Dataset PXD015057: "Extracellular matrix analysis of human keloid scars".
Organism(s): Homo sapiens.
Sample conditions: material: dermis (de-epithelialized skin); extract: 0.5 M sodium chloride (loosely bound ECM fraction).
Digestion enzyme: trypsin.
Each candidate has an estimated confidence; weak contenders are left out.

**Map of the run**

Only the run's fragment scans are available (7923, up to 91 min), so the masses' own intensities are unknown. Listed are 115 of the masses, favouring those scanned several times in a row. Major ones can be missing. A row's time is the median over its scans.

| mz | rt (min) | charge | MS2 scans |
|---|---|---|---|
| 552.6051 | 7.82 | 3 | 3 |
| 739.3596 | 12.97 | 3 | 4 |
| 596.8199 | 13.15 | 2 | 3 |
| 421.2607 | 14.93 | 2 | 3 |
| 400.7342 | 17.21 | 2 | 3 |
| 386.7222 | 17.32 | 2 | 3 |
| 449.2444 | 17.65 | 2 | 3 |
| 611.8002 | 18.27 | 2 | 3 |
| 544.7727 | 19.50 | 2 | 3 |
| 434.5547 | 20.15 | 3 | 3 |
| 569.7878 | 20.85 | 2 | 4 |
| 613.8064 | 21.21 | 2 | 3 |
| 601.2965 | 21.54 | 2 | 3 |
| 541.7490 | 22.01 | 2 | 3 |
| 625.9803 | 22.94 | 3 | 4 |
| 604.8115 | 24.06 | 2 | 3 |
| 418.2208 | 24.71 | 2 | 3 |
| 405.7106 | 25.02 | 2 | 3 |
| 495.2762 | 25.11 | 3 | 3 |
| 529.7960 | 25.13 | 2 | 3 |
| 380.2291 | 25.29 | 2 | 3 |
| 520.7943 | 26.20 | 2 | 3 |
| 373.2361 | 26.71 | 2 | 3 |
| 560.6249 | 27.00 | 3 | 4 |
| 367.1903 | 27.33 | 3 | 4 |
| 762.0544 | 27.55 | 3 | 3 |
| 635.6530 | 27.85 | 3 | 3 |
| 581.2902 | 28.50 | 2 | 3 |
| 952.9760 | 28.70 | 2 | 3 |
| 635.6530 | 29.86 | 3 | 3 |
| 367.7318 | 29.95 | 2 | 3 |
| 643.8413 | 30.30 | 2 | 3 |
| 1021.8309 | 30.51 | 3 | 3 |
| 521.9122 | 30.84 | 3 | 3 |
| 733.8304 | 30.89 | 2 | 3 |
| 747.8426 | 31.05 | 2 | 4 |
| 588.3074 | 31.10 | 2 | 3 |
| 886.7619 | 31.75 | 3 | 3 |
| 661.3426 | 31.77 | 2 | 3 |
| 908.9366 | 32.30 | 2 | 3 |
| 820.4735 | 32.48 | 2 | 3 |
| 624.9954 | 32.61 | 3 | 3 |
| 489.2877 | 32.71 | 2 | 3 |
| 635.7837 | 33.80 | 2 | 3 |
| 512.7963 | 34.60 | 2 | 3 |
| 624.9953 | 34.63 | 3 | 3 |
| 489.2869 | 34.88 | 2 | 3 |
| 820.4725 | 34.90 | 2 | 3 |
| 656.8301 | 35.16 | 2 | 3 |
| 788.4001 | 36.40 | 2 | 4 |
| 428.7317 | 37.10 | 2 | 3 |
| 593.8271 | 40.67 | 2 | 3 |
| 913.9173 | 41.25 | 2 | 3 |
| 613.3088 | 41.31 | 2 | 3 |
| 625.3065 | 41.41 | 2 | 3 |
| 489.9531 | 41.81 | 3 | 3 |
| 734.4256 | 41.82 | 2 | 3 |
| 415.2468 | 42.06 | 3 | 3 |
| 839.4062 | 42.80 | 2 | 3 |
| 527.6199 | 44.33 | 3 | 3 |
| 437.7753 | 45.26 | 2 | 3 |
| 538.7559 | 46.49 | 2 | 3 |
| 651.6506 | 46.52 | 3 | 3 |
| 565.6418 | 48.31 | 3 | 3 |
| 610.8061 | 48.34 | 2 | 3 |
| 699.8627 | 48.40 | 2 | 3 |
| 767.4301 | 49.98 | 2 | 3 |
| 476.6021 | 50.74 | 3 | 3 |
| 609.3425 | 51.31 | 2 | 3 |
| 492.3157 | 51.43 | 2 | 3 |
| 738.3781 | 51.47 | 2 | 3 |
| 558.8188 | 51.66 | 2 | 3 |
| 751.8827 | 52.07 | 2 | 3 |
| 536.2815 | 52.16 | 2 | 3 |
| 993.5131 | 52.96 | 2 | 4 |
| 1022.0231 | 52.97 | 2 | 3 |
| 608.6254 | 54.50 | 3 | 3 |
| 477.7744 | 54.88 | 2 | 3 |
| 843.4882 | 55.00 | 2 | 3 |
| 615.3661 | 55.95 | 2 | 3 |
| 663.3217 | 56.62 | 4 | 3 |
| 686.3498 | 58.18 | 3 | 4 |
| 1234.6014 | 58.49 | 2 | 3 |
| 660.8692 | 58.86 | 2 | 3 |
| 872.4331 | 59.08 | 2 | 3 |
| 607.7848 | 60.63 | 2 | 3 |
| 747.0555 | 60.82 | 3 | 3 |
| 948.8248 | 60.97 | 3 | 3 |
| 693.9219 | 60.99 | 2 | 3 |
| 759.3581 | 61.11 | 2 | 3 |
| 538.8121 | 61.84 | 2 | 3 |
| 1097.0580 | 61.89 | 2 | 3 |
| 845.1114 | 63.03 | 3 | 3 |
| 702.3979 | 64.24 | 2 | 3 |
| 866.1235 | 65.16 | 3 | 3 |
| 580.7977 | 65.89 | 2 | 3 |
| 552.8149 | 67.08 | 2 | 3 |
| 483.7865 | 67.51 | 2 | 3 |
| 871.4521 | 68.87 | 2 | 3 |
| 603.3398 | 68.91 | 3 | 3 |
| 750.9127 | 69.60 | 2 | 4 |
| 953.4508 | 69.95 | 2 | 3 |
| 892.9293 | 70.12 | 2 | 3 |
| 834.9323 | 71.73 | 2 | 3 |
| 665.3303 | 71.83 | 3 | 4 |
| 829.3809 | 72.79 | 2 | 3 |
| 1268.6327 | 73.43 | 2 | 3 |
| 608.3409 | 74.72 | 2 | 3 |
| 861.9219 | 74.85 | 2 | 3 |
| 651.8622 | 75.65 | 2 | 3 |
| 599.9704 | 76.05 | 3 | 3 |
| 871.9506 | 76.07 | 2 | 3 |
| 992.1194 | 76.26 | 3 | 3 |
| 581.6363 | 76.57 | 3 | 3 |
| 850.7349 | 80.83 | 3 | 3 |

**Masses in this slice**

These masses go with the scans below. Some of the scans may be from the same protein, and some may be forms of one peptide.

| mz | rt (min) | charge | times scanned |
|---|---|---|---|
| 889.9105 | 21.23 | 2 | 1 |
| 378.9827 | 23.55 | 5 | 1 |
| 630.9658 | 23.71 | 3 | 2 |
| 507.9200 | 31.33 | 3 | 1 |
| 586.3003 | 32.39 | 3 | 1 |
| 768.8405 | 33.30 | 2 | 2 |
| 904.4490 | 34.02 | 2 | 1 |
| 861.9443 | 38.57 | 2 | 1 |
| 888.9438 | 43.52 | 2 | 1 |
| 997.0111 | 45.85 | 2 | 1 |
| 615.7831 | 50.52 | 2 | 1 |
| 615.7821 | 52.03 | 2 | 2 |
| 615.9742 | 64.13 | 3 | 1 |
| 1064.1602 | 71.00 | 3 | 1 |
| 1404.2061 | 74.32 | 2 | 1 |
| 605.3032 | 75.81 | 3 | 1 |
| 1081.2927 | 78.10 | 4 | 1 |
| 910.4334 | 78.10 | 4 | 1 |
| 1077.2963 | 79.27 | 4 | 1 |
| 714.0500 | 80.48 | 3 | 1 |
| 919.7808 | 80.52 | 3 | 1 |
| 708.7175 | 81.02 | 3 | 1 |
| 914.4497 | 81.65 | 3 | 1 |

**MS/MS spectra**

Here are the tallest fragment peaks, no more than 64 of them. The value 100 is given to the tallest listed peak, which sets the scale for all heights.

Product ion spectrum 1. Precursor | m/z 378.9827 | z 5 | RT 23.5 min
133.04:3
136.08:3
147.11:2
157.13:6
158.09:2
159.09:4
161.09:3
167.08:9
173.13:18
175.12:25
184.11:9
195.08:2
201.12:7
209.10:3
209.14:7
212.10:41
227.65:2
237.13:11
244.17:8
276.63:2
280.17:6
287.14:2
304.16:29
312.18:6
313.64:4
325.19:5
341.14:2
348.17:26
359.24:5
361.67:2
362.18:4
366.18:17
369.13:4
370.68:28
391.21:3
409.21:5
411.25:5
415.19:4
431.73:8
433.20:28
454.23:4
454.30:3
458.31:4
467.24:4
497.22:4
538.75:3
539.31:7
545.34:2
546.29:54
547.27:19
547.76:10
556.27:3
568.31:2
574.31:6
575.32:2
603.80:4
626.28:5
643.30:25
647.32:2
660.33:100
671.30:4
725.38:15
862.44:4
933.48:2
Candidate sequences:
* HVEMTSLC[Carbamidomethyl]AHWQVHR | 99%
Protein: Collagen alpha-1(XIV) chain (COL14A1, Q05707)
Marked peaks:
Imm-C(cam)	133.04
y1-17	158.09
Imm-W	159.09
y1	175.12
a2	209.14
b2	237.13
y2	312.18
b3-18	348.17
b3	366.18
C[Carbamidomethyl]AH internal	369.13
y3	411.25
y6(2+)	431.73
y7(2+)	467.24
b4	497.22
y8-17(2+)	538.75
y9(2+)	603.80
y10(2+)	647.32
y5	725.38
y6	862.44
y7	933.48

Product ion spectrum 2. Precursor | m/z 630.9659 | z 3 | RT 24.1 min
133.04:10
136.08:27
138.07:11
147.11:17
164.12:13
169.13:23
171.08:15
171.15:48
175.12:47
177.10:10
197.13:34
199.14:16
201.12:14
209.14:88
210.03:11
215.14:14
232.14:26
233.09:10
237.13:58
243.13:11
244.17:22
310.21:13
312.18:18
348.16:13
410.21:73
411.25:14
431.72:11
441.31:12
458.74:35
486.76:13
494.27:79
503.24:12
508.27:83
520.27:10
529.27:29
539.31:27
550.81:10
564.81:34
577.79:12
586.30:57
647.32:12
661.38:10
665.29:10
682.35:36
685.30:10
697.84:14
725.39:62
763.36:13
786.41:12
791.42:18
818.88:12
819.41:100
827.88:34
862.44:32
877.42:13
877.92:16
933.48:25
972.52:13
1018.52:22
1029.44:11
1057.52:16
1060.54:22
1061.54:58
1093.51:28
Same neutral mass as scan 1, at another charge. Shared peaks include scan 1's y1, y2, y3, y5, y6, y6(2+), y7 and y10(2+).
Candidate sequences:
* HVEMTSLC[Carbamidomethyl]AHWQVHR | 99%
Protein: Collagen alpha-1(XIV) chain (COL14A1, Q05707)
Marked peaks:
Imm-C(cam)	133.04
y1	175.12
a2	209.14
b2	237.13
y2	312.18
b3-18	348.16
y3	411.25
y6(2+)	431.72
y7-17(2+)	458.74
y4	539.31
y10(2+)	647.32
b6	685.30
y11(2+)	697.84
y5	725.39
y12(2+)	763.36
y13-18(2+)	818.88
y13(2+)	827.88
y6	862.44
y14(2+)	877.42
y14(2+) M+1	877.92
y7	933.48
b9	1029.44
y8	1093.51

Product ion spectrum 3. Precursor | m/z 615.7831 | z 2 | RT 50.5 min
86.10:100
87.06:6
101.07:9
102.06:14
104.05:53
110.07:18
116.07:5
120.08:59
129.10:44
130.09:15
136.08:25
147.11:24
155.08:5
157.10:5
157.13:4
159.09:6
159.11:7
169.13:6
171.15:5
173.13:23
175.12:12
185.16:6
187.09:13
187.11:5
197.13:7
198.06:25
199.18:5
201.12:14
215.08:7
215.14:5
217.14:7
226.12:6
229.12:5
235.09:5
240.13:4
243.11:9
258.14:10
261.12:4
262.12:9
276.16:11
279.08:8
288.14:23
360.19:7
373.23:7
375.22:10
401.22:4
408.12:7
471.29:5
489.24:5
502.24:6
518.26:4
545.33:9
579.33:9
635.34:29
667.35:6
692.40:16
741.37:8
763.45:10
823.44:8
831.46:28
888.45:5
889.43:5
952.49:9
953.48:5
Candidate sequences:
* M[Oxidation]MEMFGLVEK | 70%
* MM[Oxidation]EMFGLVEK | 30%
Positional isomers that this scan does not fully resolve.
Protein: Collagen alpha-1(XIV) chain (COL14A1, Q05707)
Marked peaks (top candidate):
Imm-L/I	86.10
Imm-E	102.06
Imm-M	104.05
Imm-F	120.08
y1-18	129.10
y1-17	130.09
y1	147.11
VE-28 internal	201.12
b2-64	215.08
VE internal	229.12
y2-18	258.14
y2	276.16
b2	279.08
y3	375.22
b3	408.12
y5	545.33
y6	692.40
y7	823.44
y8	952.49

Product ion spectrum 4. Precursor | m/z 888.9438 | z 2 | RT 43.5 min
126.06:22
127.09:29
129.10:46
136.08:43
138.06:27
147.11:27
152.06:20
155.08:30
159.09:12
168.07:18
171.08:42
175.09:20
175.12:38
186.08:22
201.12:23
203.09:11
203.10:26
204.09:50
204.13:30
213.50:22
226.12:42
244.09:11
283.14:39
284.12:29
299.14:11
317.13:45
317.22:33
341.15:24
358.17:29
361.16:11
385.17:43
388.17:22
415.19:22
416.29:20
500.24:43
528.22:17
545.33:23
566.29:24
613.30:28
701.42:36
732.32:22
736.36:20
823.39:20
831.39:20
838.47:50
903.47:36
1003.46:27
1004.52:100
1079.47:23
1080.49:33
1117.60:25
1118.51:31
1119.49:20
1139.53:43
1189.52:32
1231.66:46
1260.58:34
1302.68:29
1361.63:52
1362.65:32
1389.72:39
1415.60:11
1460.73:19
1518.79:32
Candidate sequences:
* AMNASANITSDGVEVLGK | 99%
Protein: Collagen alpha-1(XIV) chain (COL14A1, Q05707)
Marked peaks:
y1-18	129.10
y1	147.11
a2	175.09
b2	203.09
y2	204.13
b3	317.13
y3	317.22
b4	388.17
y4	416.29
b6-18	528.22
y5	545.33
y7	701.42
y9	903.47
y10	1004.52
y11	1117.60
y12	1231.66
y13	1302.68
b14	1361.63
y14	1389.72
y15	1460.73

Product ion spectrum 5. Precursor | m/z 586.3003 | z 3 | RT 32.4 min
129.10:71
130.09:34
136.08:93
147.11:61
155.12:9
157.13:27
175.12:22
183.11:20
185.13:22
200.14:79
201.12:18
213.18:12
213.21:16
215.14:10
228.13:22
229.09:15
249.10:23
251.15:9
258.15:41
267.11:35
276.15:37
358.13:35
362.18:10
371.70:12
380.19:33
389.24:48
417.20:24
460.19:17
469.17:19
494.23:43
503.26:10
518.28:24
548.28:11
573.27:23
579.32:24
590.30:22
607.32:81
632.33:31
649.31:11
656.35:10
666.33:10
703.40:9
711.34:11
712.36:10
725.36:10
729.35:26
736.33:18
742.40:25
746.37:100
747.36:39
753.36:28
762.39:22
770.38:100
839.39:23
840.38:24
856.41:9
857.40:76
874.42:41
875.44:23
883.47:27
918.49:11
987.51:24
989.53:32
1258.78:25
Candidate sequences:
* NLEHLYLQNNEIEK | 99%
Protein: Osteomodulin (OMD, Q99983)
Marked peaks:
y1-18	129.10
y1-17	130.09
Imm-Y	136.08
y1	147.11
a2	200.14
b2	228.13
NN internal	229.09
EH-18 internal	249.10
HL internal	251.15
y2-18	258.15
EH internal	267.11
y2	276.15
NNE internal	358.13
LEH-18 internal	362.18
LEH internal	380.19
y3	389.24
b4	494.23
y4	518.28
a5	579.32
b5-17	590.30
b5	607.32
y5	632.33
y6-17	729.35
y6	746.37
b6-17	753.36
b6	770.38
y7-18	856.41
y7-17	857.40
y7	874.42
b7	883.47
y8	987.51

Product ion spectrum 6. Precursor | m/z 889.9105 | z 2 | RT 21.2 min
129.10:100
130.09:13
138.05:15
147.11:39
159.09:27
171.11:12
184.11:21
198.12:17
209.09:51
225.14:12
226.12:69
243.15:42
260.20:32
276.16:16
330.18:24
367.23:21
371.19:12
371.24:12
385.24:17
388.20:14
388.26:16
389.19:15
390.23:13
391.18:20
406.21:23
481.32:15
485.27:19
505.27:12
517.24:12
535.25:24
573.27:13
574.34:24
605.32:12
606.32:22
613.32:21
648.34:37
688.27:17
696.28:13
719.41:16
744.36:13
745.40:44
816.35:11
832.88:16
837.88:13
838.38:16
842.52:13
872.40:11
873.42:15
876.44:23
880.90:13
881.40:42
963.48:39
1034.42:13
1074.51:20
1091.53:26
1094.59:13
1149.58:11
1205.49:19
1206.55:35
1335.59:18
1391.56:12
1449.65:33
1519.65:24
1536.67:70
Candidate sequences:
* NKSNEDQSMGNWQIK | 99%
Protein: Prelamin-A/C (LMNA, P02545)
Marked peaks:
y1-18	129.10
y1-17	130.09
y1	147.11
Imm-W	159.09
b2-18	225.14
b2-17	226.12
b2	243.15
y2	260.20
b3	330.18
y3	388.26
b5	573.27
y4	574.34
b12(2+)	696.28
y6	745.40
b7	816.35
y14(2+)	832.88
y7	876.44
precursor-18(2+)	880.90
precursor-17(2+)	881.40
y8	963.48
b9	1034.42
y9-17	1074.51
y9	1091.53
b11	1205.49
y10	1206.55
y11	1335.59
b12	1391.56
y12	1449.65
b13	1519.65
y13	1536.67

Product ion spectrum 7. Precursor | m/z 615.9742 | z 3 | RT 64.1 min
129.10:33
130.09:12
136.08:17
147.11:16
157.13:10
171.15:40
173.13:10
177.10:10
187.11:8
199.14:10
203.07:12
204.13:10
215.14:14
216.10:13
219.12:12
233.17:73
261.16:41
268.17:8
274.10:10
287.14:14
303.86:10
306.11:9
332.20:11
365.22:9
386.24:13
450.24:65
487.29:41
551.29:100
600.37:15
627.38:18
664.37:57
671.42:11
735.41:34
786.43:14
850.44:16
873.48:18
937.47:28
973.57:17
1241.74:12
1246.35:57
Candidate sequences:
* IFASQASGFSDALTGM[Oxidation]VK | 99%
Protein: Collagen alpha-1(XIV) chain (COL14A1, Q05707)
Marked peaks:
y1-18	129.10
y1-17	130.09
y1	147.11
SD internal	203.07
LT internal	215.14
SQ internal	216.10
a2	233.17
b2	261.16
SDA internal	274.10
ASQ internal	287.14
TGM[Oxidation] internal	306.11
b3	332.20
y4	450.24
y5-64	487.29
y5	551.29
y6-64	600.37
y6	664.37
y7	735.41
y8-64	786.43
y8	850.44
y9-64	873.48
y9	937.47

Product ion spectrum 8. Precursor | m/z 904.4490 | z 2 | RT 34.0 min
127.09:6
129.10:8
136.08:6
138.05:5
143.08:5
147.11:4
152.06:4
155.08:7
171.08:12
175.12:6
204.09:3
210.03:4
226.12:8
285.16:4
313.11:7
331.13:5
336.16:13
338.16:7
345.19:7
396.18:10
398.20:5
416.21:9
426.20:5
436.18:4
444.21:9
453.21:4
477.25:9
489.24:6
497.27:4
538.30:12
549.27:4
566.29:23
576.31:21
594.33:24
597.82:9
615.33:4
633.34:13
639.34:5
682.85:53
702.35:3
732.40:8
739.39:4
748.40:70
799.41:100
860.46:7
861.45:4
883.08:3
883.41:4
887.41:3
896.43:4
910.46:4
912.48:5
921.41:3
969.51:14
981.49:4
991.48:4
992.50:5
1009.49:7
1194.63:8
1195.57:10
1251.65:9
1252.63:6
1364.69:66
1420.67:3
Candidate sequences:
* GDTGLP[Oxidation]GPQGIPGGVGSP[Oxidation]GR | 75%
* none of these | 25%
Protein: Collagen alpha-1(XIV) chain (COL14A1, Q05707), if the peptide is right
Marked peaks:
GP-28 internal	127.09
P[Oxidation]G-28 internal	143.08
GP internal	155.08
P[Oxidation]G internal	171.08
y1	175.12
PQ internal	226.12
b4-18	313.11
b4	331.13
y3	345.19
a5	416.21
b5-18	426.20
b5	444.21
P[Oxidation]GPQG internal	453.21
y5	489.24
P[Oxidation]GPQGI internal	566.29
y13(2+)	597.82
y15(2+)	682.85
y8	702.35
y16(2+)	739.39
y9	799.41
y10	912.48
y11	969.51
a11	981.49
b11-18	991.48
b11	1009.49
y13	1194.63
y14	1251.65
y15	1364.69

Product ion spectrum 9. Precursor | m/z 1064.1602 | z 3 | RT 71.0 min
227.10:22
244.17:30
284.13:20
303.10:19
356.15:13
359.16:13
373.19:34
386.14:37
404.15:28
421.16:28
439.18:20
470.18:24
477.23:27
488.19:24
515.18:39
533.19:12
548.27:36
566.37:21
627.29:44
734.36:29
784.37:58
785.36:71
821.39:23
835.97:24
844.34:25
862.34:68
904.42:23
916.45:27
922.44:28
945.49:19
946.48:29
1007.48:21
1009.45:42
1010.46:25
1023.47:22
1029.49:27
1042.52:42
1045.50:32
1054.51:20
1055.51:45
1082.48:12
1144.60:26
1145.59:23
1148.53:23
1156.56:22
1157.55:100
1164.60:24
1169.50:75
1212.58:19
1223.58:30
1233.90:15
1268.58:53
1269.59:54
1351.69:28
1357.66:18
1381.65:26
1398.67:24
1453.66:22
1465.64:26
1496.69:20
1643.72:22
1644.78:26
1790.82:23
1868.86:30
Candidate sequences:
* SRGPGGN[Deamidated]SAPFQLQM[Oxidation]FDIVC[Carbamidomethyl]STSWANTDK selected as M+2 | 90%
Protein: Collagen alpha-1(XIV) chain (COL14A1, Q05707)
Marked peaks:
y6-17(2+)	359.16
PFQ internal	373.19
y4	477.23
y5	548.27
b7	627.29
y6	734.36
b9	785.36
y7	821.39
b17(2+)	904.42
y8	922.44
y17-18(2+)	1007.48
y9	1009.45
b19(2+)	1010.46
b11	1029.49
b12	1157.55
y10	1169.50
y11	1268.58
y11 M+1	1269.59
y12	1381.65
b14	1398.67
y13	1496.69
y14	1643.72
b17-17	1790.82

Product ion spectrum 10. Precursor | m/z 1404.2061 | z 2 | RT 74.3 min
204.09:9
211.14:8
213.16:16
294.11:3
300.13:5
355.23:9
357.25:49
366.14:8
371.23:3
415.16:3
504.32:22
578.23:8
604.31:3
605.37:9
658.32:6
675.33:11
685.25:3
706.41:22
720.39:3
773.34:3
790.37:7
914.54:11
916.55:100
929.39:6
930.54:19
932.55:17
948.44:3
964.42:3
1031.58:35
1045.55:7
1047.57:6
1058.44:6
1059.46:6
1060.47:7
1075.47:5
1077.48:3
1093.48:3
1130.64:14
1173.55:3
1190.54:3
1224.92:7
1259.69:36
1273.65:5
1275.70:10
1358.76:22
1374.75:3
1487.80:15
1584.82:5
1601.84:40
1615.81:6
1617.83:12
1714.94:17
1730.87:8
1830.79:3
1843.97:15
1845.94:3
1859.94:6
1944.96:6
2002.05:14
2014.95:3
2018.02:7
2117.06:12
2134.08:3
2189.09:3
Candidate sequences: none found

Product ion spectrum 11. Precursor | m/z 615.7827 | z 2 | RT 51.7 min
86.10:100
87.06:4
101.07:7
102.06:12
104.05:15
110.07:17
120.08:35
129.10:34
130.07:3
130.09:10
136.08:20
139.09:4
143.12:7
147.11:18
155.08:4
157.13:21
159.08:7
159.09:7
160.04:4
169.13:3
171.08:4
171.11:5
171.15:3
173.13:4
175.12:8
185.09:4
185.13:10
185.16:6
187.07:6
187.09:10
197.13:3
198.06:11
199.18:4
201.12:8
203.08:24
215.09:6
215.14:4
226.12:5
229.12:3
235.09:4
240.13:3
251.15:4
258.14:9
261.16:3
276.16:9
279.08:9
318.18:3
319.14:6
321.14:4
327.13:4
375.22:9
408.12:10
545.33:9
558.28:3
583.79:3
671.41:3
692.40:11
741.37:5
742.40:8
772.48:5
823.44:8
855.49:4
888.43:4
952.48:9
Candidate sequences:
* M[Oxidation]MEMFGLVEK | 60%
* MM[Oxidation]EMFGLVEK | 35%
Positional isomers that this scan does not fully resolve.
Protein: Collagen alpha-1(XIV) chain (COL14A1, Q05707)
Marked peaks (top candidate):
Imm-L/I	86.10
Imm-E	102.06
Imm-M	104.05
Imm-F	120.08
y1-18	129.10
y1-17	130.09
GL-28 internal	143.12
y1	147.11
GL internal	171.11
VE-28 internal	201.12
b2-64	215.09
VE internal	229.12
y2-18	258.14
y2	276.16
b2	279.08
FGL internal	318.18
y3	375.22
b3	408.12
y5	545.33
precursor-64(2+)	583.79
y6	692.40
y7	823.44
y8	952.48

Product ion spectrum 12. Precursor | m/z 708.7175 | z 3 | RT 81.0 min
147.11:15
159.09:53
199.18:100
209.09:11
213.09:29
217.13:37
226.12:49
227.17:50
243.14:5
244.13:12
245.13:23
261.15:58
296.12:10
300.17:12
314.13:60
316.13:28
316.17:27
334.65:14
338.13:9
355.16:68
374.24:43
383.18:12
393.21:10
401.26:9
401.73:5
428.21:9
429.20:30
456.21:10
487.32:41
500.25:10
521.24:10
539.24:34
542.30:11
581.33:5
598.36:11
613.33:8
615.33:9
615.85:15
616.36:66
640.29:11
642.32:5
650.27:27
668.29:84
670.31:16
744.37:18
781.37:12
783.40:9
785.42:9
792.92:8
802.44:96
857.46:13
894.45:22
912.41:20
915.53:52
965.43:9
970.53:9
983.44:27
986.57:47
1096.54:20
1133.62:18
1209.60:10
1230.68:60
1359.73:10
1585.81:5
Candidate sequences:
* ILPDTPQEPFALWEILNK | 99%
Protein: Collagen alpha-1(XIV) chain (COL14A1, Q05707)
Marked peaks:
y1	147.11
Imm-W	159.09
a2	199.18
PD internal	213.09
PF-28 internal	217.13
PQ internal	226.12
b2	227.17
y2-18	243.14
y2-17	244.13
PF internal	245.13
y2	261.15
PDT-18 internal	296.12
y5-17(2+)	300.17
PDT internal	314.13
WE internal	316.13
PFA internal	316.17
PQE internal	355.16
y3	374.24
y6-17(2+)	393.21
y6(2+)	401.73
TPQE internal	456.21
y4	487.32
ALWE internal	500.25
PDTPQ internal	539.24
y5-18	598.36
PFALW internal	615.33
y10(2+)	615.85
y5	616.36
PDTPQE internal	668.29
PFALWE internal	744.37
y6-17	785.42
y13(2+)	792.92
y6	802.44
b8	894.45
y7	915.53
y8	986.57
y9	1133.62
b11	1209.60
y10	1230.68
y11	1359.73

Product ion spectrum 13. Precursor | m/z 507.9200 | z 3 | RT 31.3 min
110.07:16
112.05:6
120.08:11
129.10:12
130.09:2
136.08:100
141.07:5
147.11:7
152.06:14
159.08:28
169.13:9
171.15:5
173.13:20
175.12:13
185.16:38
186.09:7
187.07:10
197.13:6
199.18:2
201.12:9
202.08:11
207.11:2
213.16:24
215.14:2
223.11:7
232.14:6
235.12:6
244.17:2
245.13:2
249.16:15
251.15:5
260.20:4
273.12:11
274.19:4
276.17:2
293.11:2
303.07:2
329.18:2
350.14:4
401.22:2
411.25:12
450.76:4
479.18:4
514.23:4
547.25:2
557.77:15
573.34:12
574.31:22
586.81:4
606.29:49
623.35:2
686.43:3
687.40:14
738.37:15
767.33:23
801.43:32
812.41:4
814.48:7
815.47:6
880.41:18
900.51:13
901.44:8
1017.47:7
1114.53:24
Candidate sequences:
* DAYSGGAVNLYHVR | 99%
Protein: Proteasome subunit beta type-5 (PSMB5, P28074)
Marked peaks:
Imm-H	110.07
Imm-Y	136.08
a2	159.08
y1	175.12
GGA internal	186.09
b2	187.07
SGG internal	202.08
SGGA internal	273.12
y2	274.19
b3	350.14
y6(2+)	401.22
y3	411.25
y7(2+)	450.76
y4	574.31
y11(2+)	586.81
y5	687.40
y6	801.43
y7	900.51
Another precursor seems to contribute: IVVPPHLGYGEEGR (3+, m/z 508.28): b2 213.16, y2 232.14, y5 547.25, y7 767.33, y8 880.41, y10 1114.53

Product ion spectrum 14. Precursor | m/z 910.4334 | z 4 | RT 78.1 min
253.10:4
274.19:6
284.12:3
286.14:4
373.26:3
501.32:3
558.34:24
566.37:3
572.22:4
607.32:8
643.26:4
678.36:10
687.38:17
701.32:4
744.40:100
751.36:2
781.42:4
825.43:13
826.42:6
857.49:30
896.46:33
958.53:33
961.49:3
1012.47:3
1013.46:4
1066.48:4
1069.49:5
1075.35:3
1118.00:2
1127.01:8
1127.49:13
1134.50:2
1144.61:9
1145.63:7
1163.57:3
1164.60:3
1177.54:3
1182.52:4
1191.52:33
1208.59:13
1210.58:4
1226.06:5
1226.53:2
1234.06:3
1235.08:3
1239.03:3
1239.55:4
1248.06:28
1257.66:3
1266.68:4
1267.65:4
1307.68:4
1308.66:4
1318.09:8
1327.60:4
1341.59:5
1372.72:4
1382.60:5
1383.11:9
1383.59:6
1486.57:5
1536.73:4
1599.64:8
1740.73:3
Candidate sequences:
* DGLLAHAFAPGTGVGGDSHFDDDELWTLGEGQVVR | 99%
Protein: 72 kDa type IV collagenase (MMP2, P08253)
Marked peaks:
y2	274.19
b3	286.14
y3	373.26
y4	501.32
y5	558.34
b6	607.32
b7	678.36
y6	687.38
y7	744.40
b8	825.43
y8	857.49
b9	896.46
y9	958.53
b22(2+)	1069.49
b23-18(2+)	1118.00
b23(2+)	1127.01
y10	1144.61
b24-18(2+)	1182.52
b24(2+)	1191.52
b13	1208.59
b25-18(2+)	1239.03
b25(2+)	1248.06
b14	1307.68
b27-18(2+)	1382.60
b27-18(2+) M+1	1383.11
b17	1536.73

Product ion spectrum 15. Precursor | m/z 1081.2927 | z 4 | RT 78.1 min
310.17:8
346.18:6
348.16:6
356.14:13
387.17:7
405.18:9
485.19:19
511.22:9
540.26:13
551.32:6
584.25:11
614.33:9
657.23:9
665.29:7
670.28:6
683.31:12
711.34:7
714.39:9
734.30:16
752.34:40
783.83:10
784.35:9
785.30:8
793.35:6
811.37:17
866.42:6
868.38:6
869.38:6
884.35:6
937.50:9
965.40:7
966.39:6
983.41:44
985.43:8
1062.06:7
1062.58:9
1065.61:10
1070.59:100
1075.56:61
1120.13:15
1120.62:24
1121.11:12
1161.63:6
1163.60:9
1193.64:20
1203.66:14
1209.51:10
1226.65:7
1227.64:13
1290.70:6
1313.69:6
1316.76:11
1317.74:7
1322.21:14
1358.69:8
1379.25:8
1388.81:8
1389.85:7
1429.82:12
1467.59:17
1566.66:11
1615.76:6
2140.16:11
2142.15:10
Candidate sequences:
* VTYM[Oxidation]TAQGDPEEEVIGTVM[Oxidation]VPGSQNNLLLKPLLPDTEYK | 99%
Protein: Collagen alpha-1(XIV) chain (COL14A1, Q05707)
Marked peaks:
y2	310.17
b3-18	346.18
TVM[Oxidation] internal	348.16
PEE internal	356.14
GTVM[Oxidation] internal	405.18
PEEE internal	485.19
b4	511.22
y4	540.26
PEEEV internal	584.25
b6-18	665.29
b6	683.31
y6	752.34
b7-18	793.35
b7	811.37
b8	868.38
b8 M+1	869.38
b9-18	965.40
b9-17	966.39
b9	983.41
y19-17(2+)	1062.06
y19(2+)	1070.59
y9	1075.56
y20(2+)	1120.13
y20(2+) M+1	1120.62
y21-64(2+)	1161.63
y21(2+)	1193.64
y10	1203.66
b11	1209.51
y24-17(2+)	1313.69
y11	1316.76
y24(2+)	1322.21
y12	1429.82
b13	1467.59
b14	1566.66
b30-17(2+)	1615.76
y19	2140.16

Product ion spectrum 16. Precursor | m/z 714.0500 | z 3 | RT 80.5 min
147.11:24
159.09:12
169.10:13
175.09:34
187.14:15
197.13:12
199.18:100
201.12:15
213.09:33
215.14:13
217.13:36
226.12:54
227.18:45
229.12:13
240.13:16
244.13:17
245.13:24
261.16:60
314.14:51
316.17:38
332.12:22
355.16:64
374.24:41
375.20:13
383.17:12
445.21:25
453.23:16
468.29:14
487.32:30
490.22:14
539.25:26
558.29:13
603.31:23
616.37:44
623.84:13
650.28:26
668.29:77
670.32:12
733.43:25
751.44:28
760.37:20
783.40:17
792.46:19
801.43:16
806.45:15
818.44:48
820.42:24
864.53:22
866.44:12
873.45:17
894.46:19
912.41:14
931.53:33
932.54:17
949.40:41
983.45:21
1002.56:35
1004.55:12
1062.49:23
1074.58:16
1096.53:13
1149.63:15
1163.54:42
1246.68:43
Compared with scan 12, this peptide measures about 16.00 Da heavier. Recurring here: that scan's b2, b8, y1, y2, y3, y4 and y5. Shifted by that mass: scan 12's y6 to 818.44, y7 to 931.53, y8 to 1002.56, y9 to 1149.63, y10 to 1246.68.
Candidate sequences:
* ILPDTPQEPFALW[Oxidation]EILNK | 90%
Protein: Collagen alpha-1(XIV) chain (COL14A1, Q05707)
Marked peaks:
y1	147.11
Imm-W	159.09
a2	199.18
b2	227.18
y2-17	244.13
y2	261.16
PDT internal	314.14
PFA internal	316.17
PQE internal	355.16
y3	374.24
LW[Oxidation]E internal	445.21
y4	487.32
PDTPQ internal	539.25
LW[Oxidation]EI internal	558.29
y5	616.37
y10(2+)	623.84
PDTPQE internal	668.29
PQEPFA internal	670.32
PFALW[Oxidation]E internal	760.37
y6	818.44
b8	894.46
y7	931.53
y8	1002.56
y9	1149.63
y10	1246.68

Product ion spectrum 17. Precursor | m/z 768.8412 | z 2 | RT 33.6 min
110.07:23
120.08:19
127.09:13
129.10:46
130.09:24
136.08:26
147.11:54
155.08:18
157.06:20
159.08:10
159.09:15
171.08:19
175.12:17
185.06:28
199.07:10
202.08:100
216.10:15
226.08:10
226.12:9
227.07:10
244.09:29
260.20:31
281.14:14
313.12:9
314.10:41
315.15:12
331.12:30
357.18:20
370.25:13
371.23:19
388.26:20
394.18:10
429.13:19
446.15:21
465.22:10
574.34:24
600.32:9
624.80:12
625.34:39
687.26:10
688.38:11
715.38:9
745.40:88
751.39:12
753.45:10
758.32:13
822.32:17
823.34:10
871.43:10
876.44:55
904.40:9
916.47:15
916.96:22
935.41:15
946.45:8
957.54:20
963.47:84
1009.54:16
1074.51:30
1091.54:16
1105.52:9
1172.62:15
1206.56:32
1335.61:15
Compared with scan 6, the neutral mass is about 242.14 Da lighter. The peaks in common include that scan's y3, y4, y6, y7, y8, y9, y10 and y11. Shifted by that mass: that scan's b5 to 331.12 (b3 here).
Candidate sequences:
* SNEDQSMGNWQIK | 99%
Protein: Prelamin-A/C (LMNA, P02545)
Marked peaks:
y1-18	129.10
y1-17	130.09
y1	147.11
Imm-W	159.09
b2-17	185.06
b2	202.08
QS internal	216.10
NE-18 internal	226.08
NE internal	244.09
y2	260.20
b3-18	313.12
b3-17	314.10
WQ internal	315.15
b3	331.12
y3-18	370.25
y3-17	371.23
y3	388.26
b4-17	429.13
b4	446.15
y4	574.34
y5	688.38
y6	745.40
y7	876.44
y8-17	946.45
y8	963.47
y9-17	1074.51
y9	1091.54
y10	1206.56
y11	1335.61

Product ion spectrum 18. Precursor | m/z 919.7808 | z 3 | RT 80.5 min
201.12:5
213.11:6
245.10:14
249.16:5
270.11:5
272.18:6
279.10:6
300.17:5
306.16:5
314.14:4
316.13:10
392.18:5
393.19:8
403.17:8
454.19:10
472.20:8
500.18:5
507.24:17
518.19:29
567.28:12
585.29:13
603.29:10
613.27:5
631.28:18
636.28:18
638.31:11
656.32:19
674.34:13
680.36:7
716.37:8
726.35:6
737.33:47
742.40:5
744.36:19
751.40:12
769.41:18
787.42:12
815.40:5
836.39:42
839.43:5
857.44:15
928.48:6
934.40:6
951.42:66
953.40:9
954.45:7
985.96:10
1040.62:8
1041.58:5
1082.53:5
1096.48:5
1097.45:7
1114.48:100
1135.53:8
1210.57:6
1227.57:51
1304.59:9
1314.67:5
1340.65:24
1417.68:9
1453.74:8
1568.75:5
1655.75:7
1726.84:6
Candidate sequences:
* GTETTLALPM[Oxidation]ASDLLLYDVTENSMR | 99%
Protein: Collagen alpha-1(XIV) chain (COL14A1, Q05707)
Marked peaks:
VT internal	201.12
PM[Oxidation] internal	245.10
b3-18	270.11
YD internal	279.10
y2	306.16
PM[Oxidation]A internal	316.13
LYD internal	392.18
y3	393.19
PM[Oxidation]AS internal	403.17
b5-18	472.20
y4	507.24
PM[Oxidation]ASD internal	518.19
b6-18	585.29
PM[Oxidation]ASDL internal	631.28
y5	636.28
b7-18	656.32
b7	674.34
y6	737.33
b8-18	769.41
b8	787.42
y7	836.39
y8-17	934.40
y8	951.42
y17(2+)	985.96
y9-18	1096.48
y9-17	1097.45
y9	1114.48
y10	1227.57
b13	1304.59
y11	1340.65
b14	1417.68
y12	1453.74
y13	1568.75
y15	1726.84

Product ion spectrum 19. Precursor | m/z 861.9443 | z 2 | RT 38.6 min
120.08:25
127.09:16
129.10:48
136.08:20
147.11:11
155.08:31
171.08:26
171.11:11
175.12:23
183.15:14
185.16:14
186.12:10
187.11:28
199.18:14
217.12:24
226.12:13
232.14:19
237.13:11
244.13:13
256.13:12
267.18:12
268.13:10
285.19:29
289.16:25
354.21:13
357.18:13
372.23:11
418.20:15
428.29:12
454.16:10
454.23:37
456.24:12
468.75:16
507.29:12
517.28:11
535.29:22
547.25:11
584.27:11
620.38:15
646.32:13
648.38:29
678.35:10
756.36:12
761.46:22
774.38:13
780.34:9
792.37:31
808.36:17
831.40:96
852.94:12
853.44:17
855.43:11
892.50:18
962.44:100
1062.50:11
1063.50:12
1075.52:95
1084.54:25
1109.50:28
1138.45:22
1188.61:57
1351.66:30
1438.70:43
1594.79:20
Candidate sequences:
* KGVSYLLMGQVEENR | 99%
Protein: Procollagen C-endopeptidase enhancer 1 (PCOLCE, Q15113)
Marked peaks:
Imm-Y	136.08
y1	175.12
b2	186.12
VS internal	187.11
GVS-18 internal	226.12
GVS internal	244.13
b3-18	267.18
b3	285.19
y2	289.16
b4-18	354.21
QVE internal	357.18
b4	372.23
y3	418.20
a5	507.29
b5-18	517.28
b5	535.29
y4	547.25
a6	620.38
y5	646.32
b6	648.38
y6-18	756.36
b7	761.46
y6	774.38
y7	831.40
precursor-18(2+)	852.94
precursor-17(2+)	853.44
b8	892.50
y8	962.44
y9	1075.52
y10	1188.61
y11	1351.66
y12	1438.70
y14	1594.79

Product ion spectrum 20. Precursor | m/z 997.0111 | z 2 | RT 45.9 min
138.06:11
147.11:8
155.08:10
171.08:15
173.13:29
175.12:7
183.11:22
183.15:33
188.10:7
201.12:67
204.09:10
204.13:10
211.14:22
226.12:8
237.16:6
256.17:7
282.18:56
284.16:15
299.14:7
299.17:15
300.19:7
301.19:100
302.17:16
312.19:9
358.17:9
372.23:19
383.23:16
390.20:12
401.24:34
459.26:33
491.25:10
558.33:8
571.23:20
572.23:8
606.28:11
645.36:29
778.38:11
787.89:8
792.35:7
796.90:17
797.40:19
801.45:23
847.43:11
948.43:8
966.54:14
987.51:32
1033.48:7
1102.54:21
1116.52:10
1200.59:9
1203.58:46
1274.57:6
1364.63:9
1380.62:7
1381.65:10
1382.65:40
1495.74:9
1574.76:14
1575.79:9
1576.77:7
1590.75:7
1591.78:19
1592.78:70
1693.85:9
Candidate sequences: no confident match

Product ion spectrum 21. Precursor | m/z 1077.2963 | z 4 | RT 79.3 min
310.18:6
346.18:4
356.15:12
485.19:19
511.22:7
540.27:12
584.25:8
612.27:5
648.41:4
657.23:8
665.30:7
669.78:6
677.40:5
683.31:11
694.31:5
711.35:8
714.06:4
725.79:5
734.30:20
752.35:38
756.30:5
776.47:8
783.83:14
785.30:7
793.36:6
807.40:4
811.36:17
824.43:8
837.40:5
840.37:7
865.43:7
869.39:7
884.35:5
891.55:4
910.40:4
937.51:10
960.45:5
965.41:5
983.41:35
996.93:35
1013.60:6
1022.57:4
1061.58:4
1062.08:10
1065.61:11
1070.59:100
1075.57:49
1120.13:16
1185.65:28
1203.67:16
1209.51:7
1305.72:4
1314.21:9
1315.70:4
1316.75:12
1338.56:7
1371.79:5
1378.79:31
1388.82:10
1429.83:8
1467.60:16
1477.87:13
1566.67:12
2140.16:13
Compared with scan 15, this peptide measures about 15.99 Da lighter. The peaks in common include scan 15's y6, y9, y10, y11, y12, y19, y19(2+) and y20(2+). Shifted by that mass, divided by the ion's charge: scan 15's y21(2+) to 1185.65, y24(2+) to 1314.21.
Candidate sequences:
* VTYM[Oxidation]TAQGDPEEEVIGTVMVPGSQNNLLLKPLLPDTEYK | 99%
Protein: Collagen alpha-1(XIV) chain (COL14A1, Q05707)
Marked peaks:
y2	310.18
b3-18	346.18
PEE internal	356.15
PEEE internal	485.19
b4	511.22
y4	540.27
b5	612.27
b6-18	665.30
b6	683.31
y19(3+)	714.06
y6	752.35
b7-18	793.36
b7	811.36
y7	865.43
b9-18	965.41
b9	983.41
y19-18(2+)	1061.58
y19-17(2+)	1062.08
y19(2+)	1070.59
y9	1075.57
y20(2+)	1120.13
y21(2+)	1185.65
y10	1203.67
b11	1209.51
y24(2+)	1314.21
y11	1316.75
b12	1338.56
y12	1429.83
b13	1467.60
b14	1566.67
y19	2140.16

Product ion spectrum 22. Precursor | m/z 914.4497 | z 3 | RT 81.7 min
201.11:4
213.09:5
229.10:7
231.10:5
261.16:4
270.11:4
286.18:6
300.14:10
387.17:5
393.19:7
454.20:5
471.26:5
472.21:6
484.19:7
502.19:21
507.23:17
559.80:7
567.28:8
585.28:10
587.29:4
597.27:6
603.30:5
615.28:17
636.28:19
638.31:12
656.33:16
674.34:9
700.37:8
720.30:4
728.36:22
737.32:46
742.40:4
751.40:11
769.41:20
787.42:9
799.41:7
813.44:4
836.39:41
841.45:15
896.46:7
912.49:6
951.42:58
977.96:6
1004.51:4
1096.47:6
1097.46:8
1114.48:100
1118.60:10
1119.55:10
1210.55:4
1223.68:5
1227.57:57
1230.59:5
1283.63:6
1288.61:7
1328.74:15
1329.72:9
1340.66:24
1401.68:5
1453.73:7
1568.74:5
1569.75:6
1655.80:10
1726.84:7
Compared with scan 18, the neutral mass is about 15.99 Da lighter. Recurring here: that scan's y7, y8, y9, y10, y11, y12, y13 and y15. Shifted by that mass, divided by the ion's charge: that scan's b13 to 1288.61, b14 to 1401.68, y17(2+) to 977.96.
Candidate sequences:
* GTETTLALPMASDLLLYDVTENSMR | 99%
Protein: Collagen alpha-1(XIV) chain (COL14A1, Q05707)
Marked peaks:
PM-28 internal	201.11
TE-18 internal	213.09
PM internal	229.10
TE internal	231.10
b3-18	270.11
TLA internal	286.18
PMA internal	300.14
y3	393.19
b5-18	472.21
PMASD internal	502.19
y4	507.23
b6-18	585.28
b6	603.30
PMASDL internal	615.28
y5	636.28
b7-18	656.33
b7	674.34
y6-17	720.30
y6	737.32
b8-18	769.41
b8	787.42
y7	836.39
y8	951.42
y17(2+)	977.96
y9-18	1096.47
y9-17	1097.46
y9	1114.48
y10-17	1210.55
y10	1227.57
y23-17(2+)	1283.63
b13	1288.61
y11	1340.66
b14	1401.68
y12	1453.73
y13	1568.74
y13 M+1	1569.75
y14	1655.80
y15	1726.84

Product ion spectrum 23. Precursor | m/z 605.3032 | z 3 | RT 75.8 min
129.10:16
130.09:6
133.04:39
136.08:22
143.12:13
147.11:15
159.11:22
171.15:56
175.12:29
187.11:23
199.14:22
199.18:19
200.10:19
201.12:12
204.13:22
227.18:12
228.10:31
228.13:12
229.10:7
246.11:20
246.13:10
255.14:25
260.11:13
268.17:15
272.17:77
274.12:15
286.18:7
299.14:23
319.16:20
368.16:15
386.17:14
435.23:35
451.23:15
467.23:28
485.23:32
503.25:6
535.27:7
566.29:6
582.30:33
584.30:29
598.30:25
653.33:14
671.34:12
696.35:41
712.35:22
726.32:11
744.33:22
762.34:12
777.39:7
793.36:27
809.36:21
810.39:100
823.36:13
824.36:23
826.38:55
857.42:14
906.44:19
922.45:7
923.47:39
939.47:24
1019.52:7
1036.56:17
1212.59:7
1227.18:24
Candidate sequences: unknown

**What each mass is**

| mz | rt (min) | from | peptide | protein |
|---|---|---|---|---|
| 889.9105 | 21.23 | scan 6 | NKSNEDQSMGNWQIK | LMNA |
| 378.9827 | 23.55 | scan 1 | HVEMTSLC[Carbamidomethyl]AHWQVHR | COL14A1 |
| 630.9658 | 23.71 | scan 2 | HVEMTSLC[Carbamidomethyl]AHWQVHR | COL14A1 |
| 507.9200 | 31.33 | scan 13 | DAYSGGAVNLYHVR | PSMB5 |
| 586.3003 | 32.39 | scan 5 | NLEHLYLQNNEIEK | OMD |
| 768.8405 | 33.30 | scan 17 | SNEDQSMGNWQIK | LMNA |
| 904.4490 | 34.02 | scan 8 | GDTGLP[Oxidation]GPQGIPGGVGSP[Oxidation]GR (uncertain) | COL14A1, if the peptide is right |
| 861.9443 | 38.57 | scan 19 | KGVSYLLMGQVEENR | PCOLCE |
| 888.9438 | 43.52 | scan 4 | AMNASANITSDGVEVLGK | COL14A1 |
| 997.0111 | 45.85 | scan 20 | not assigned | - |
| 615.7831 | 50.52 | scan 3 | M[Oxidation]MEMFGLVEK (site uncertain) | COL14A1 |
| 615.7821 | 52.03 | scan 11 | M[Oxidation]MEMFGLVEK (site uncertain) | COL14A1 |
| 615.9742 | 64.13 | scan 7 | IFASQASGFSDALTGM[Oxidation]VK | COL14A1 |
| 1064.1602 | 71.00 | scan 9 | SRGPGGN[Deamidated]SAPFQLQM[Oxidation]FDIVC[Carbamidomethyl]STSWANTDK selected as M+2 | COL14A1 |
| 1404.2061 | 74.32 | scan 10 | not assigned | - |
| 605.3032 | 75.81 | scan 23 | not assigned | - |
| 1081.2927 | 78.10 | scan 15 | VTYM[Oxidation]TAQGDPEEEVIGTVM[Oxidation]VPGSQNNLLLKPLLPDTEYK | COL14A1 |
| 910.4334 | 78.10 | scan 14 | DGLLAHAFAPGTGVGGDSHFDDDELWTLGEGQVVR | MMP2 |
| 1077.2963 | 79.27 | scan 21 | VTYM[Oxidation]TAQGDPEEEVIGTVMVPGSQNNLLLKPLLPDTEYK | COL14A1 |
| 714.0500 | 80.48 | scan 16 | ILPDTPQEPFALW[Oxidation]EILNK | COL14A1 |
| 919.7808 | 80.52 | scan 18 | GTETTLALPM[Oxidation]ASDLLLYDVTENSMR | COL14A1 |
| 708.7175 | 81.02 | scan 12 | ILPDTPQEPFALWEILNK | COL14A1 |
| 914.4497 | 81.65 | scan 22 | GTETTLALPMASDLLLYDVTENSMR | COL14A1 |

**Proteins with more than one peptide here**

- Scans 1, 2, 3, 4, 7, 9, 11, 12, 15, 16, 18, 21 and 22: 8 peptides of Collagen alpha-1(XIV) chain (COL14A1, Q05707). These scans cover residues 436-460, 767-805, 899-916, 929-943, 1232-1241, 1294-1311, 1382-1399 and 1403-1431 of its 1796 residues. Scan 8 may belong here too.
- Scans 6 and 17: 2 peptides of Prelamin-A/C (LMNA, P02545). These scans cover residues 456-470 of its 664 residues.